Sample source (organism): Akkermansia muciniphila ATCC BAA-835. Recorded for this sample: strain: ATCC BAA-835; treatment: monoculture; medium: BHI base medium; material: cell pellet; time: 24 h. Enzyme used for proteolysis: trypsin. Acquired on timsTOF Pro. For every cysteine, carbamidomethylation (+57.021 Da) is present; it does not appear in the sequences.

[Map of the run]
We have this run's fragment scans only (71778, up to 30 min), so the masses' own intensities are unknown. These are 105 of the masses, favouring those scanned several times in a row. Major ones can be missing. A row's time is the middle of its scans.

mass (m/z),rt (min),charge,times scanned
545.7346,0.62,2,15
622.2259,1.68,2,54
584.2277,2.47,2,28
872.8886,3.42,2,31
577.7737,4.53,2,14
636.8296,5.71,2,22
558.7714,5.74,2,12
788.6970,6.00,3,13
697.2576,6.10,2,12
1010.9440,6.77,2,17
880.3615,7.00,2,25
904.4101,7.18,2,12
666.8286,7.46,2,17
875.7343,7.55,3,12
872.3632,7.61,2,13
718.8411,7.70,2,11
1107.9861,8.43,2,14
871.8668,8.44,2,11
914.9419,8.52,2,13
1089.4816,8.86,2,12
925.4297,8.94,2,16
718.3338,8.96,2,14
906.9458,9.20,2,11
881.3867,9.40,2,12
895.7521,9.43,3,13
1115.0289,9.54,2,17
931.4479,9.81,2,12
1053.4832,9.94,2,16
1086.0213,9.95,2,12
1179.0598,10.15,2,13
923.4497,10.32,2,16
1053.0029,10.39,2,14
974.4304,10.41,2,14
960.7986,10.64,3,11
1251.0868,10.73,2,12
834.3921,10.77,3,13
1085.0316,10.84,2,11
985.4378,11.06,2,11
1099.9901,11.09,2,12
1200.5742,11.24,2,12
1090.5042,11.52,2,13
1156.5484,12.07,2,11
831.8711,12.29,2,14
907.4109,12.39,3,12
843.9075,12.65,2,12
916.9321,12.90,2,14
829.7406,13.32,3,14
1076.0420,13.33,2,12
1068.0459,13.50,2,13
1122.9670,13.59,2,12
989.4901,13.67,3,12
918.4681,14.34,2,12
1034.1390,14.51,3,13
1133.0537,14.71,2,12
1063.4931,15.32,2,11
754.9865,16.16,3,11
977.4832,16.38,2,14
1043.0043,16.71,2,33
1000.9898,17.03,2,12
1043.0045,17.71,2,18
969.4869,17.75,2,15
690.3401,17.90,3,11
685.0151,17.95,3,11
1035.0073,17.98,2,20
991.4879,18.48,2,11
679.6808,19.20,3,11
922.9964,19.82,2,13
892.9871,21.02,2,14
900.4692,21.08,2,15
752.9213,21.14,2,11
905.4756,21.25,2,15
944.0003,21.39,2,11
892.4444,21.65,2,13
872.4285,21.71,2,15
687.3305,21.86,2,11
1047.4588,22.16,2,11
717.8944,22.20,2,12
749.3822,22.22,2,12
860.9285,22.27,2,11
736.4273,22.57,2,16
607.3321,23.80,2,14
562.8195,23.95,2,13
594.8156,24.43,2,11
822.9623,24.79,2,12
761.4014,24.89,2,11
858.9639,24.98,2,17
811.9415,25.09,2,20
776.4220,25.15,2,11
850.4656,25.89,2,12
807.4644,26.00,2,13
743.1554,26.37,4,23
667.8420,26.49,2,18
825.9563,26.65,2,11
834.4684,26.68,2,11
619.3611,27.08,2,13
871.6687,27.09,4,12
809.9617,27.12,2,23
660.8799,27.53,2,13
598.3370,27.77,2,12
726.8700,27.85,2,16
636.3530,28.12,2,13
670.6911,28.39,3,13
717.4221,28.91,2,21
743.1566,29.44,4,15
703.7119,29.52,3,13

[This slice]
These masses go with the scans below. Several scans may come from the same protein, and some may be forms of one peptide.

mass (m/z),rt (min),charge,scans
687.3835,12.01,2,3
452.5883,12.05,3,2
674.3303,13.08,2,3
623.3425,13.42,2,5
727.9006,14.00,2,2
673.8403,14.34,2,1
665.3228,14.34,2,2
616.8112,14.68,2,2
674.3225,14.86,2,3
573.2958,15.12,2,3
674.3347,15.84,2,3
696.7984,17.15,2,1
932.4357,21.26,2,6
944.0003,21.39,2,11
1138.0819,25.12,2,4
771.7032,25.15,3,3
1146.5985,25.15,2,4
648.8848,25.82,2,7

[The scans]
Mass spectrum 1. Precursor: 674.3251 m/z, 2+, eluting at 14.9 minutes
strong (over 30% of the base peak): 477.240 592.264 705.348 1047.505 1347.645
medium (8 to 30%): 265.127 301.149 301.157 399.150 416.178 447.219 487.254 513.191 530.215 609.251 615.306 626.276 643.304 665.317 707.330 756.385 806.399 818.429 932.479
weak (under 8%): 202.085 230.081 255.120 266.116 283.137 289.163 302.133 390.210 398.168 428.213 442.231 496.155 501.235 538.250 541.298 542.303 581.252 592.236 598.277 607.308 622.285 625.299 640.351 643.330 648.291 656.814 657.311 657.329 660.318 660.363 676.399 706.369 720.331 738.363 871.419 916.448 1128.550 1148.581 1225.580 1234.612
Peptide: NSVDNLLN(+0.98)STNR
P(correct): 0.99
From: Type II and III secretion system protein (Amuc_1098, B2UR39)
Fragment matches:
* 202.085 = b2
* 283.137 = b3-H2O
* 289.163 = y2
* 301.149 = b3
* 302.133 = internal SVD
* 390.210 = y3
* 398.168 = b4-H2O
* 399.150 = b4-NH3
* 416.178 = b4
* 442.231 = internal VDNL
* 477.240 = y4
* 513.191 = b5-NH3
* 530.215 = b5
* 592.264 = y5
* 615.306 = a6
* 625.299 = b6-H2O
* 626.276 = b6-NH3
* 643.304 = b6
* 665.317 = parent-H2O++
* 705.348 = y6
* 756.385 = b7
* 818.429 = y7
* 871.419 = b8
* 932.479 = y8
* 1047.505 = y9
* 1128.550 = y10-H2O
* 1347.645 = parent

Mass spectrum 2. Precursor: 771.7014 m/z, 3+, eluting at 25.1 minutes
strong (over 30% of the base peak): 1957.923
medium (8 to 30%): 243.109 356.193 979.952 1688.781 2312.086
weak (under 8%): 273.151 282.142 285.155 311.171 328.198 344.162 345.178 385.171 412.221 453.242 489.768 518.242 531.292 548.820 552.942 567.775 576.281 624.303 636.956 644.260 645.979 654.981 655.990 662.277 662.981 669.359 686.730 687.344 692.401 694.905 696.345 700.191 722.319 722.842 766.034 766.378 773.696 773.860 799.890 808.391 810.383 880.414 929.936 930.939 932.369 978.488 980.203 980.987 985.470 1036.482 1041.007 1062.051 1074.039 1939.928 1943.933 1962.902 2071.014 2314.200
Peptide: GNALPTAAAPESALPASEGLLPPM and a calcium ion in place of two protons (+37.947 Da), position not fixed by the fragments
P(correct): 0.40
From: Type II and III secretion system protein (Amuc_1098, B2UR39), if the peptide is right
Fragment matches:
* 243.109 = b3
* 311.171 = internal AAAP
* 328.198 = a4
* 344.162 = y3
* 356.193 = b4
* 385.171 = internal PASE
* 412.221 = internal PTAAA
* 453.242 = b5
* 766.034 = parent-NH3+++
* 1688.781 = y17
* 1939.928 = y20-H2O
* 1957.923 = y20
* 2071.014 = y21

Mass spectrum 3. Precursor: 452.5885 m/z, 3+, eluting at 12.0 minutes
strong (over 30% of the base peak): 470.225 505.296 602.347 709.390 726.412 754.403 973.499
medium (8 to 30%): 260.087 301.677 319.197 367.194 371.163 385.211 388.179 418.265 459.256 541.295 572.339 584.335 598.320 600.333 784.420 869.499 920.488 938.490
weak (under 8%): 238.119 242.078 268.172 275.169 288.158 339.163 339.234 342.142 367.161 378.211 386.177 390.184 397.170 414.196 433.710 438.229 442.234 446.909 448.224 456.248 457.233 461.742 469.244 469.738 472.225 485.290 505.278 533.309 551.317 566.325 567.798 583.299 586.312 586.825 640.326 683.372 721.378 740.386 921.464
Peptide: KGSDVLT(-18.01)APSVTAK
P(correct): 0.90
From: Type II and III secretion system protein (Amuc_1098, B2UR39)
Fragment matches:
* 242.078 = internal GSD-H2O
* 260.087 = internal GSD
* 301.677 = y6++
* 319.197 = y3
* 339.163 = internal T(-18.01)APS
* 388.179 = b4
* 418.265 = y4
* 446.909 = parent-NH3+++
* 469.244 = b5-H2O
* 470.225 = b5-NH3
* 505.296 = y5
* 572.339 = a6
* 583.299 = b6-NH3
* 584.335 = y6-H2O
* 600.333 = b6
* 602.347 = y6
* 683.372 = b7
* 726.412 = a8
* 754.403 = b8
* 869.499 = y9
* 920.488 = b10-H2O
* 921.464 = b10-NH3
* 938.490 = b10

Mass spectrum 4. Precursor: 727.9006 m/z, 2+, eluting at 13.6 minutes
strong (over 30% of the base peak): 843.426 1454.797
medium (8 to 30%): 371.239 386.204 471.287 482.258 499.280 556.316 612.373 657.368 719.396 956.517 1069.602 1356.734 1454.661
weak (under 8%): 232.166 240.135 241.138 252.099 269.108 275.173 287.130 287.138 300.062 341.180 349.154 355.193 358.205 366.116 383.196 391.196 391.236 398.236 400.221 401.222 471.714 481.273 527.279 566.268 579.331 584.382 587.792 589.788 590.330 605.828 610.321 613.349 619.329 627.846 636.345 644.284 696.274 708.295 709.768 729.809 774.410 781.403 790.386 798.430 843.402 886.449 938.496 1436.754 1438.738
Peptide: VTGQIIDATGQPVR
P(correct): 0.99
From: Type II and III secretion system protein (Amuc_1098, B2UR39)
Fragment matches:
* 240.135 = b3-H2O
* 371.239 = y3
* 386.204 = b4
* 400.221 = internal TGQI
* 481.273 = b5-H2O
* 482.258 = b5-NH3
* 499.280 = b5
* 556.316 = y5
* 590.330 = y11-H2O++
* 612.373 = b6
* 619.329 = y12-NH3++
* 627.846 = y12++
* 657.368 = y6
* 719.396 = parent-NH3++
* 781.403 = b8-NH3
* 798.430 = b8
* 843.426 = y8
* 938.496 = b10-H2O
* 956.517 = b10
* 1069.602 = y10
* 1454.797 = parent

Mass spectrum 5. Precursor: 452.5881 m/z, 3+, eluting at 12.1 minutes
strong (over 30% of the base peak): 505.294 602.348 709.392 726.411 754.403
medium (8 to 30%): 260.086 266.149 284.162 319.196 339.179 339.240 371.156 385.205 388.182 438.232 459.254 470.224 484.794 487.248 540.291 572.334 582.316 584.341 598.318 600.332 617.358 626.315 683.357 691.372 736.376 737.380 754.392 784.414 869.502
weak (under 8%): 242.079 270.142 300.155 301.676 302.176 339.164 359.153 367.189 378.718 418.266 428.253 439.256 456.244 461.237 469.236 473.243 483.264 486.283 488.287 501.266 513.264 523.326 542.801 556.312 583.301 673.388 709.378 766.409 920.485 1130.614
The same precursor as scan 3 and at about the same time. The peaks in common include that scan's b7, b8, y3, y4, y5, y6, y6++ and y9.
Peptide: KGSDVLT(-18.01)APSVTAK
P(correct): 0.90
From: Type II and III secretion system protein (Amuc_1098, B2UR39)
Fragment matches:
* 260.086 = internal GSD
* 301.676 = y6++
* 302.176 = y3-NH3
* 319.196 = y3
* 339.164 = internal T(-18.01)APS
* 359.153 = internal GSDV
* 371.156 = b4-NH3
* 378.718 = y8++
* 385.205 = internal PSVT
* 388.182 = b4
* 418.266 = y4
* 456.244 = internal PSVTA
* 459.254 = a5
* 461.237 = b10-NH3++
* 469.236 = b5-H2O
* 470.224 = b5-NH3
* 484.794 = y10++
* 487.248 = b5
* 505.294 = y5
* 572.334 = a6
* 582.316 = b6-H2O
* 583.301 = b6-NH3
* 584.341 = y6-H2O
* 600.332 = b6
* 602.348 = y6
* 673.388 = y7
* 683.357 = b7
* 726.411 = a8
* 737.380 = b8-NH3
* 754.403 = b8
* 869.502 = y9
* 920.485 = b10-H2O

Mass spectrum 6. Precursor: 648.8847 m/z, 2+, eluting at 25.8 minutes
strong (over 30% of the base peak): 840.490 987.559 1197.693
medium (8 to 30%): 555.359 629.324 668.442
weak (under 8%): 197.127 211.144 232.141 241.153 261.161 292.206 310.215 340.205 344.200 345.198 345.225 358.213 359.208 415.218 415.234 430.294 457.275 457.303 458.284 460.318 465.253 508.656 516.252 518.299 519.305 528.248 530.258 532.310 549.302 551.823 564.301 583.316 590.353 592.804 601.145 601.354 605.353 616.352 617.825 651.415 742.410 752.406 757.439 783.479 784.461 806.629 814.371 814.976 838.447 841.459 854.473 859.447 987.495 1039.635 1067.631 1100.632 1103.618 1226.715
Peptide: VPIFGDLPLIGR
P(correct): 0.99
From: Type II and III secretion system protein (Amuc_1098, B2UR39)
Fragment matches:
* 197.127 = b2
* 211.144 = internal PI
* 232.141 = y2
* 292.206 = b3-H2O
* 310.215 = b3
* 345.225 = y3
* 358.213 = internal PIF
* 415.234 = internal PIFG
* 457.275 = b4
* 530.258 = internal PIFGD
* 555.359 = y5
* 590.353 = y11-H2O++
* 629.324 = b6
* 651.415 = y6-NH3
* 668.442 = y6
* 742.410 = b7
* 783.479 = y7
* 840.490 = y8
* 987.559 = y9
* 1100.632 = y10
* 1197.693 = y11

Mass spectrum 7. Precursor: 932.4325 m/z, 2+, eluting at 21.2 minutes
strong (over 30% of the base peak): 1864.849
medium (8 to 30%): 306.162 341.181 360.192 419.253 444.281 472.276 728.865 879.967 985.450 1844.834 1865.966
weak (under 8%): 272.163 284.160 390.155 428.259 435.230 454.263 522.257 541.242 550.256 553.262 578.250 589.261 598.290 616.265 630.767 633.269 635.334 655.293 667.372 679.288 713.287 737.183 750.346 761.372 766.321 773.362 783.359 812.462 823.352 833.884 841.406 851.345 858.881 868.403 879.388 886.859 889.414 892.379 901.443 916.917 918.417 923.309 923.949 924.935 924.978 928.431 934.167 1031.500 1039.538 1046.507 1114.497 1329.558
Peptide: SLTGIYDEGSFQM(+15.99)LMR
P(correct): 0.60
Competing matches: SLTGIYDEGSFQMLM(+15.99)R (confidence 0.30)
The site of the modification is ambiguous.
From: Type II and III secretion system protein (Amuc_1098, B2UR39)
Fragment matches for the first candidate:
* 284.160 = b3-H2O
* 306.162 = y2
* 341.181 = b4-H2O
* 444.281 = a5
* 454.263 = b5-H2O
* 472.276 = b5
* 635.334 = b6
* 841.406 = y6
* 918.417 = b9-H2O
* 928.431 = y7
* 985.450 = y8
* 1114.497 = y9

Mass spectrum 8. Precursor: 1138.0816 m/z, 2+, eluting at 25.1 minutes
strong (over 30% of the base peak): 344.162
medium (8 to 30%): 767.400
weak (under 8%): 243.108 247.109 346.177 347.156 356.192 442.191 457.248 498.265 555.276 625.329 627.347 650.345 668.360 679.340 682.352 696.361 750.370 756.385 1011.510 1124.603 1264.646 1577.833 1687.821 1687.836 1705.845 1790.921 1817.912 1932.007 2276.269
Peptide: GNALPTAAAPESALPASEGLLPPM
P(correct): 0.99
From: Type II and III secretion system protein (Amuc_1098, B2UR39)
Fragment matches:
* 243.108 = b3
* 247.109 = y2
* 344.162 = y3
* 356.192 = b4
* 442.191 = internal PASEG
* 457.248 = y4
* 555.276 = internal PASEGL
* 625.329 = b7
* 627.347 = y6
* 679.340 = b8-NH3
* 696.361 = b8
* 750.370 = b9-NH3
* 756.385 = y7
* 767.400 = b9
* 1011.510 = y10
* 1124.603 = y11
* 1264.646 = b14
* 1687.836 = b19-H2O
* 1705.845 = b19
* 1932.007 = b21

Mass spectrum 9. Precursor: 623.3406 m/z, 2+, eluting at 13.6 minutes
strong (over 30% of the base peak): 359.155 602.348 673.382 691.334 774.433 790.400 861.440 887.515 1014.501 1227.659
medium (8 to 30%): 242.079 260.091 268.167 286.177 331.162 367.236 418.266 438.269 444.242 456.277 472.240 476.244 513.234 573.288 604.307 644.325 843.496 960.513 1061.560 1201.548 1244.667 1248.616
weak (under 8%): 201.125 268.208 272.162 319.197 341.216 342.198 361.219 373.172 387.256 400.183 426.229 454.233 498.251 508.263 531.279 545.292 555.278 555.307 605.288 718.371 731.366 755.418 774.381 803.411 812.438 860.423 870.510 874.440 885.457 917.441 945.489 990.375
Against scan 5, this peptide measures about 110.08 Da lighter. The peaks in common include scan 5's y3, y4, y6 and y7. Moved by the same mass: that scan's b7 to 573.288 (b6 here), b8 to 644.325 (b7 here).
Peptide: GSDVLTAPSVTAK
P(correct): 0.90
From: Type II and III secretion system protein (Amuc_1098, B2UR39)
Fragment matches:
* 201.125 = y2-NH3
* 242.079 = b3-H2O
* 260.091 = b3
* 268.167 = internal LTA-H2O
* 272.162 = internal VTA
* 286.177 = internal LTA
* 319.197 = y3
* 331.162 = a4
* 359.155 = b4
* 418.266 = y4
* 444.242 = a5
* 454.233 = b5-H2O
* 472.240 = b5
* 545.292 = a6
* 555.278 = b6-H2O
* 573.288 = b6
* 602.348 = y6
* 644.325 = b7
* 673.382 = y7
* 774.433 = y8
* 887.515 = y9

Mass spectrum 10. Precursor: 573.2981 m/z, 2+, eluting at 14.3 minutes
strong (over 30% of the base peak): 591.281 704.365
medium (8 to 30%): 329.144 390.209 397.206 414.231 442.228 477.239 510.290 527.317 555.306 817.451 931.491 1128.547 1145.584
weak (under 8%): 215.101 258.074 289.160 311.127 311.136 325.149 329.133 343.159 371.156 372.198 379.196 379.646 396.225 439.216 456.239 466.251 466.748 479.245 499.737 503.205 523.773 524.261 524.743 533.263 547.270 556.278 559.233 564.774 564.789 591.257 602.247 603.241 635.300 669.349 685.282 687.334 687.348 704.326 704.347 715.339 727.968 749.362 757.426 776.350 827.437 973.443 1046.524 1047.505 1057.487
Against scan 1, the neutral mass is about 202.05 Da lighter. The peaks in common include scan 1's y2, y3 and y4.
Peptide: VDNLLNSTNR
P(correct): 0.99
From: Type II and III secretion system protein (Amuc_1098, B2UR39)
Fragment matches:
* 215.101 = b2
* 289.160 = y2
* 311.136 = b3-H2O
* 329.144 = b3
* 343.159 = internal DNL
* 372.198 = y3-H2O
* 390.209 = y3
* 414.231 = a4
* 442.228 = b4
* 466.251 = y8++
* 466.748 = y8++ isotope
* 477.239 = y4
* 527.317 = a5
* 555.306 = b5
* 564.789 = parent-NH3++
* 591.281 = y5
* 669.349 = b6
* 687.334 = y6-NH3
* 704.365 = y6
* 817.451 = y7
* 931.491 = y8
* 1046.524 = y9
* 1145.584 = parent

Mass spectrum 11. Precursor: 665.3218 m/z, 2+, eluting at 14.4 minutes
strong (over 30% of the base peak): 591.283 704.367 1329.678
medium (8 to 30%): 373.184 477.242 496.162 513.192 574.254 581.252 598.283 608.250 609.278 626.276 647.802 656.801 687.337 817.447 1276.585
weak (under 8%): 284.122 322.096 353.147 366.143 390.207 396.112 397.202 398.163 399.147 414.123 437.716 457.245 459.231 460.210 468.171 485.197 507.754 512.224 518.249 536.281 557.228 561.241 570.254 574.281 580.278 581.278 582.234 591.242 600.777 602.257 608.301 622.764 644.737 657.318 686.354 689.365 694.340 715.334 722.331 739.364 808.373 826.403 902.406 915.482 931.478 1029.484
Against scan 10, this peptide measures about 184.05 Da heavier. The peaks in common include that scan's y3, y4, y5, y6, y7 and y8. Moved by the same mass: scan 10's b2 to 399.147 (b4 here), b3 to 513.192 (b5 here), b4 to 626.276 (b6 here), b5 to 739.364 (b7 here).
Peptide: N(-17.03)SVDNLLNSTNR
P(correct): 0.60
From: Type II and III secretion system protein (Amuc_1098, B2UR39), if the peptide is right
Fragment matches:
* 284.122 = b3
* 373.184 = y3-NH3
* 390.207 = y3
* 399.147 = b4
* 457.245 = y8-H2O++
* 459.231 = y4-H2O
* 460.210 = y4-NH3
* 477.242 = y4
* 485.197 = a5
* 496.162 = b5-NH3
* 513.192 = b5
* 574.254 = y5-NH3
* 591.283 = y5
* 598.283 = a6
* 608.301 = y11-NH3++
* 626.276 = b6
* 656.801 = parent-NH3++
* 686.354 = y6-H2O
* 687.337 = y6-NH3
* 704.367 = y6
* 722.331 = b7-NH3
* 739.364 = b7
* 817.447 = y7
* 931.478 = y8
* 1029.484 = y9-NH3

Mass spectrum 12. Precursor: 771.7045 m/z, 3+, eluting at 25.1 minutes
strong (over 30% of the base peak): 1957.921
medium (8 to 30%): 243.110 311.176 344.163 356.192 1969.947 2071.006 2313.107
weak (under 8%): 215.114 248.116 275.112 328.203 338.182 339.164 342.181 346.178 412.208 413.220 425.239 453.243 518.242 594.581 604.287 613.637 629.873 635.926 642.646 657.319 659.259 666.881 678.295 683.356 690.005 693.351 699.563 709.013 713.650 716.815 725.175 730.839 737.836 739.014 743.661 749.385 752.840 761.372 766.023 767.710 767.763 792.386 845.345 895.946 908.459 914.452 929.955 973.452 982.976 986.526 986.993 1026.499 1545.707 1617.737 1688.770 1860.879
Peptide: GNALPTAAAPESALPASEGLLPPM and a calcium ion in place of two protons (+37.947 Da), position not fixed by the fragments
P(correct): 0.40
From: Type II and III secretion system protein (Amuc_1098, B2UR39), if the peptide is right
Fragment matches:
* 215.114 = a3
* 243.110 = b3
* 338.182 = b4-H2O
* 339.164 = b4-NH3
* 344.163 = y3
* 356.192 = b4
* 453.243 = b5
* 749.385 = b9-H2O
* 766.023 = parent-NH3+++
* 914.452 = y9
* 1617.737 = y16
* 1688.770 = y17
* 1860.879 = y19
* 1957.921 = y20
* 1969.947 = b21
* 2071.006 = y21
* 2313.107 = parent

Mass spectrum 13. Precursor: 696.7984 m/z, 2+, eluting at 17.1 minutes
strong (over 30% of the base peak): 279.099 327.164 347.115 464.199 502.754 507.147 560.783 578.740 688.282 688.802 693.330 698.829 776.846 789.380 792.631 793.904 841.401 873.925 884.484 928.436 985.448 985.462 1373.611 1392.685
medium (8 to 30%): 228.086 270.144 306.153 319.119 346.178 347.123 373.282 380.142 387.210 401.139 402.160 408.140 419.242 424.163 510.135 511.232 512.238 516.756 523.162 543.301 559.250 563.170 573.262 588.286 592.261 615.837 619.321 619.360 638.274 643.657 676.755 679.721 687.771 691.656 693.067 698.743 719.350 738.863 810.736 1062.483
Peptide: YDEGSFQM(+15.99)LMR
P(correct): 0.80
From: Type II and III secretion system protein (Amuc_1098, B2UR39), if the peptide is right
Fragment matches:
* 279.099 = b2
* 380.142 = a3
* 408.140 = b3
* 419.242 = y3
* 688.282 = parent-NH3++
* 841.401 = y6
* 928.436 = y7
* 985.462 = y8

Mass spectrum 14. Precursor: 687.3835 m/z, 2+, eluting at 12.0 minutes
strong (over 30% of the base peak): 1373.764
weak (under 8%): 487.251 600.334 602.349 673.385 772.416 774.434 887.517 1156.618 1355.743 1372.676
Compared with scan 3, this peptide measures about 18.01 Da heavier. Shared peaks include scan 3's b6 and y6. Moved by the same mass: scan 3's b8 to 772.416, y9 to 887.517.
Peptide: KGSDVLTAPSVTAK
P(correct): 0.90
From: Type II and III secretion system protein (Amuc_1098, B2UR39)
Fragment matches:
* 487.251 = b5
* 600.334 = b6
* 602.349 = y6
* 673.385 = y7
* 772.416 = b8
* 774.434 = y8
* 887.517 = y9
* 1156.618 = b12
* 1373.764 = parent

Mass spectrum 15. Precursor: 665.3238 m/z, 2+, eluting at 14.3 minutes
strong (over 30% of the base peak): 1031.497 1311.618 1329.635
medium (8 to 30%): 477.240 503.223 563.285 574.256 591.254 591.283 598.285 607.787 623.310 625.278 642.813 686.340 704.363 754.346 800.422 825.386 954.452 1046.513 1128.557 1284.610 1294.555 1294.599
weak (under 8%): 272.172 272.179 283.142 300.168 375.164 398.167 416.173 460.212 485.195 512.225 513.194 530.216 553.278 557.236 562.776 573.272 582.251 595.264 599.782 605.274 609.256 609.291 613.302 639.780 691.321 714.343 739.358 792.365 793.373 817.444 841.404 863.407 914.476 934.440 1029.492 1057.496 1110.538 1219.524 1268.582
Peptide: NSVDN(-17.03)LLNSTNR
P(correct): 0.40
From: Type II and III secretion system protein (Amuc_1098, B2UR39), if the peptide is right
Fragment matches:
* 283.142 = b3-H2O
* 398.167 = b4-H2O
* 416.173 = b4
* 460.212 = y4-NH3
* 477.240 = y4
* 485.195 = a5
* 513.194 = b5
* 573.272 = y5-H2O
* 574.256 = y5-NH3
* 591.283 = y5
* 599.782 = y11-NH3++
* 609.256 = b6-NH3
* 704.363 = y6
* 739.358 = b7
* 800.422 = y7-NH3
* 817.444 = y7
* 914.476 = y8
* 1029.492 = y9
* 1110.538 = y10-H2O
* 1128.557 = y10
* 1329.635 = parent

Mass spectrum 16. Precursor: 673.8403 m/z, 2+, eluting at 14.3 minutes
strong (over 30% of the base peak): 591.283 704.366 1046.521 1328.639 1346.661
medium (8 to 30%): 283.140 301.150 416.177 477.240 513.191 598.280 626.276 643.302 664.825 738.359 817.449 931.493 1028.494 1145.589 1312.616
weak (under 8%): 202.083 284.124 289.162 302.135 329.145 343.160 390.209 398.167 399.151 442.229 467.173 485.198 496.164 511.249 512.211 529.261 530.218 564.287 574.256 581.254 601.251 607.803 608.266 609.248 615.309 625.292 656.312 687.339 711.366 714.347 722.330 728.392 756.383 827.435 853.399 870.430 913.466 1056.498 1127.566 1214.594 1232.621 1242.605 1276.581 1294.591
Against scan 1, the neutral mass is about 0.97 Da lighter. Shared peaks include scan 1's b3, b4, b5, b6, b7, y2, y3 and y4. Shifted by that mass: scan 1's b8 to 870.430, y5 to 591.283, y6 to 704.366, y7 to 817.449, y8 to 931.493.
Peptide: NSVDNLLNSTNR
P(correct): 0.90
From: Type II and III secretion system protein (Amuc_1098, B2UR39)
Fragment matches:
* 202.083 = b2
* 283.140 = b3-H2O
* 284.124 = b3-NH3
* 289.162 = y2
* 301.150 = b3
* 302.135 = internal SVD
* 329.145 = internal VDN
* 343.160 = internal DNL
* 390.209 = y3
* 398.167 = b4-H2O
* 399.151 = b4-NH3
* 416.177 = b4
* 442.229 = internal VDNL
* 477.240 = y4
* 512.211 = b5-H2O
* 513.191 = b5-NH3
* 530.218 = b5
* 564.287 = y10-H2O++
* 574.256 = y5-NH3
* 591.283 = y5
* 607.803 = y11-H2O++
* 615.309 = a6
* 625.292 = b6-H2O
* 626.276 = b6-NH3
* 643.302 = b6
* 664.825 = parent-H2O++
* 687.339 = y6-NH3
* 704.366 = y6
* 728.392 = a7
* 756.383 = b7
* 817.449 = y7
* 853.399 = b8-NH3
* 870.430 = b8
* 931.493 = y8
* 1046.521 = y9
* 1145.589 = y10
* 1232.621 = y11
* 1346.661 = parent

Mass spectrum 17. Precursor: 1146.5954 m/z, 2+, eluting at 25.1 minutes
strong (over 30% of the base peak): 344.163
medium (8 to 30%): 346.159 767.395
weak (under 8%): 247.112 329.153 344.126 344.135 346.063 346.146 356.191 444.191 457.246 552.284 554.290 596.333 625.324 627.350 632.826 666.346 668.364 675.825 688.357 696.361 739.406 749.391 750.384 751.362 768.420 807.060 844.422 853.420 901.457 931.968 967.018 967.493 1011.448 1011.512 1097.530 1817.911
Peptide: GNALPTAAAP(+15.99)ESALPASEGLLPPM picked at isotope +1
P(correct): 0.55
From: Type II and III secretion system protein (Amuc_1098, B2UR39), if the peptide is right
Fragment matches:
* 247.112 = y2
* 344.163 = y3
* 356.191 = b4
* 457.246 = y4
* 554.290 = b6
* 625.324 = b7
* 627.350 = y6
* 696.361 = b8
* 739.406 = a9
* 749.391 = b9-H2O
* 750.384 = b9-NH3
* 767.395 = b9
* 1011.512 = y10

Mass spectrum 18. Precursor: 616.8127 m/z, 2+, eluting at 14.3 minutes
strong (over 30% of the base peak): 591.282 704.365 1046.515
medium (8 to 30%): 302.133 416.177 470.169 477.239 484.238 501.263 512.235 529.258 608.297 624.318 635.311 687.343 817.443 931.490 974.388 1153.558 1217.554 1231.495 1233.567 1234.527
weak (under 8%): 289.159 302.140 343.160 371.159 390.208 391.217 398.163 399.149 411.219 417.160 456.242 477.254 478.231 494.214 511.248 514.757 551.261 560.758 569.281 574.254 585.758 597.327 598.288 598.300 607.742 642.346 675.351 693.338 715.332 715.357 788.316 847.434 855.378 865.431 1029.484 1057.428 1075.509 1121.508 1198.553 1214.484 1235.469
Compared with scan 10, this peptide measures about 87.03 Da heavier. Shared peaks include scan 10's y2, y3, y4, y5, y6, y7, y8 and y9. Shifted by that mass: that scan's b2 to 302.133 (b3 here), b3 to 416.177 (b4 here), b4 to 529.258 (b5 here), b5 to 642.346 (b6 here).
Peptide: SVDNLLNSTNR
P(correct): 0.99
From: Type II and III secretion system protein (Amuc_1098, B2UR39)
Fragment matches:
* 289.159 = y2
* 302.133 = b3
* 343.160 = internal DNL
* 390.208 = y3
* 398.163 = b4-H2O
* 399.149 = b4-NH3
* 416.177 = b4
* 456.242 = internal DNLL
* 477.239 = y4
* 501.263 = a5
* 511.248 = b5-H2O
* 512.235 = b5-NH3
* 514.757 = y9-H2O++
* 529.258 = b5
* 574.254 = y5-NH3
* 591.282 = y5
* 608.297 = parent-NH3++
* 642.346 = b6
* 687.343 = y6-NH3
* 704.365 = y6
* 817.443 = y7
* 931.490 = y8
* 1029.484 = y9-NH3
* 1046.515 = y9

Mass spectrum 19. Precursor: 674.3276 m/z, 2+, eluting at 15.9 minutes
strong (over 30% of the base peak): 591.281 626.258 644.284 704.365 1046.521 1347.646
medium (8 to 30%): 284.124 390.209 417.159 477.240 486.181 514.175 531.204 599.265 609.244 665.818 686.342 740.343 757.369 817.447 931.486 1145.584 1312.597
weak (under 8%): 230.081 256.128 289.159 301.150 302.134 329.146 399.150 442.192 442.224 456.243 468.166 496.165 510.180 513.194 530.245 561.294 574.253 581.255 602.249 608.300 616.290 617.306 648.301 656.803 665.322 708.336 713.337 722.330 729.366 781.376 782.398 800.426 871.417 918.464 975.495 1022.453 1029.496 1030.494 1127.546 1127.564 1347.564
Same precursor as scan 1. A modification may sit on another residue here, which would move the fragments between the two sites. Recurring here: scan 1's b8, y2, y3 and y4.
Peptide: N(+0.98)SVDNLLNSTNR
P(correct): 0.90
From: Type II and III secretion system protein (Amuc_1098, B2UR39)
Fragment matches:
* 284.124 = b3-H2O
* 289.159 = y2
* 302.134 = b3
* 329.146 = internal VDN
* 390.209 = y3
* 399.150 = b4-H2O
* 417.159 = b4
* 442.224 = internal VDNL
* 456.243 = internal DNLL
* 477.240 = y4
* 513.194 = b5-H2O
* 514.175 = b5-NH3
* 531.204 = b5
* 574.253 = y5-NH3
* 591.281 = y5
* 608.300 = y11-NH3++
* 616.290 = a6
* 644.284 = b6
* 665.322 = parent-H2O++
* 665.818 = parent-NH3++
* 704.365 = y6
* 740.343 = b7-NH3
* 757.369 = b7
* 800.426 = y7-NH3
* 817.447 = y7
* 871.417 = b8
* 931.486 = y8
* 1029.496 = y9-NH3
* 1030.494 = y9-NH3 isotope
* 1046.521 = y9
* 1127.564 = y10-H2O
* 1145.584 = y10
* 1347.646 = parent

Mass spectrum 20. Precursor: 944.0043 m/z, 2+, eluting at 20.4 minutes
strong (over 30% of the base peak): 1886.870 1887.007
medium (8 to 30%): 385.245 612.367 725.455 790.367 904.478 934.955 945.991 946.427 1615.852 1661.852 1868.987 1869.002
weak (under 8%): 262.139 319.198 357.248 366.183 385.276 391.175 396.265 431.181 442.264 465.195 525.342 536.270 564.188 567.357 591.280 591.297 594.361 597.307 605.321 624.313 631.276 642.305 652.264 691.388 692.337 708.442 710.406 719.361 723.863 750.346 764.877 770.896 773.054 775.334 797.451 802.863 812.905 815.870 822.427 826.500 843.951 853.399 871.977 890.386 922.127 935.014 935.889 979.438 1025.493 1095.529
Peptide: TVAIGGLITENVQTVEDK
P(correct): 0.99
From: Type II and III secretion system protein (Amuc_1098, B2UR39)
Fragment matches:
* 262.139 = y2
* 357.248 = a4
* 385.245 = b4
* 391.175 = y3
* 442.264 = b5
* 591.297 = y5
* 594.361 = b7-H2O
* 612.367 = b7
* 719.361 = y6
* 725.455 = b8
* 826.500 = b9
* 843.951 = y16++
* 935.014 = parent-H2O++
* 1615.852 = y15
* 1887.007 = parent

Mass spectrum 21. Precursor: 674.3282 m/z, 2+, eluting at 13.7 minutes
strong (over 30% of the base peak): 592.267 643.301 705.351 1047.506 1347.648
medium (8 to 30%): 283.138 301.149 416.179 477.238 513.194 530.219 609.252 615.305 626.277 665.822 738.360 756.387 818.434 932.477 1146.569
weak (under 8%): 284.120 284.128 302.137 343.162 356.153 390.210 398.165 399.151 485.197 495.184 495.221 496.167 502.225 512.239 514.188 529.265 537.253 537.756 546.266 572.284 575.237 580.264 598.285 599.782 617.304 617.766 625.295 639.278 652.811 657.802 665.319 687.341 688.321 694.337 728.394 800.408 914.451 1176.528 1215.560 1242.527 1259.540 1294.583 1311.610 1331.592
Same precursor as scan 1. Recurring here: that scan's b7, y3, y4, y5, y6, y7, y8 and y9.
Peptide: NSVDNLLN(+0.98)STNR
P(correct): 0.98
From: Type II and III secretion system protein (Amuc_1098, B2UR39)
Fragment matches:
* 283.138 = b3-H2O
* 284.120 = b3-NH3
* 301.149 = b3
* 343.162 = internal DNL
* 390.210 = y3
* 398.165 = b4-H2O
* 399.151 = b4-NH3
* 416.179 = b4
* 477.238 = y4
* 502.225 = a5
* 513.194 = b5-NH3
* 530.219 = b5
* 575.237 = y5-NH3
* 592.267 = y5
* 615.305 = a6
* 617.304 = y11++
* 625.295 = b6-H2O
* 626.277 = b6-NH3
* 643.301 = b6
* 665.319 = parent-H2O++
* 687.341 = y6-H2O
* 688.321 = y6-NH3
* 705.351 = y6
* 728.394 = a7
* 756.387 = b7
* 818.434 = y7
* 932.477 = y8
* 1047.506 = y9
* 1146.569 = y10
* 1347.648 = parent

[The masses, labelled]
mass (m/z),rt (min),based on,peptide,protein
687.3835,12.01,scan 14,KGSDVLTAPSVTAK,Type II and III secretion system protein (B2UR39)
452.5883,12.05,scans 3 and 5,KGSDVLT(-18.01)APSVTAK,Type II and III secretion system protein (B2UR39)
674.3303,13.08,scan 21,NSVDNLLN(+0.98)STNR,Type II and III secretion system protein (B2UR39)
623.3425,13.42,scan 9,GSDVLTAPSVTAK,Type II and III secretion system protein (B2UR39)
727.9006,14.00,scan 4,VTGQIIDATGQPVR,Type II and III secretion system protein (B2UR39)
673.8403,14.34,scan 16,NSVDNLLNSTNR,Type II and III secretion system protein (B2UR39)
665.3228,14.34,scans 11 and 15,N(-17.03)SVDNLLNSTNR (uncertain),"Type II and III secretion system protein (B2UR39), if the peptide is right"
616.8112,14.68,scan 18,SVDNLLNSTNR,Type II and III secretion system protein (B2UR39)
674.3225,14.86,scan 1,NSVDNLLN(+0.98)STNR,Type II and III secretion system protein (B2UR39)
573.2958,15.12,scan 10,VDNLLNSTNR,Type II and III secretion system protein (B2UR39)
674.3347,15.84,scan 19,N(+0.98)SVDNLLNSTNR,Type II and III secretion system protein (B2UR39)
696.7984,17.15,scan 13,YDEGSFQM(+15.99)LMR (uncertain),"Type II and III secretion system protein (B2UR39), if the peptide is right"
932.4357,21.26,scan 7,SLTGIYDEGSFQM(+15.99)LMR (site uncertain),Type II and III secretion system protein (B2UR39)
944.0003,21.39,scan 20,TVAIGGLITENVQTVEDK,Type II and III secretion system protein (B2UR39)
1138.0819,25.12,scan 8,GNALPTAAAPESALPASEGLLPPM,Type II and III secretion system protein (B2UR39)
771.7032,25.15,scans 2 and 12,"GNALPTAAAPESALPASEGLLPPM, carrying a calcium ion in place of two protons (+37.947 Da) at an undetermined site (only a guess)","Type II and III secretion system protein (B2UR39), if the peptide is right"
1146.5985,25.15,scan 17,GNALPTAAAP(+15.99)ESALPASEGLLPPM picked at isotope +1 (uncertain),"Type II and III secretion system protein (B2UR39), if the peptide is right"
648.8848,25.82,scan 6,VPIFGDLPLIGR,Type II and III secretion system protein (B2UR39)

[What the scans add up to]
- Scans 1, 3, 4, 5, 6, 7, 8, 9, 10, 14, 16, 18, 19, 20 and 21: 10 peptides of Type II and III secretion system protein (Amuc_1098, B2UR39). These scans cover residues 608-619, 633-648, 654-667, 823-852 and 870-907 of its 907 residues. Scans 2, 11, 12, 13, 15 and 17 may belong here too.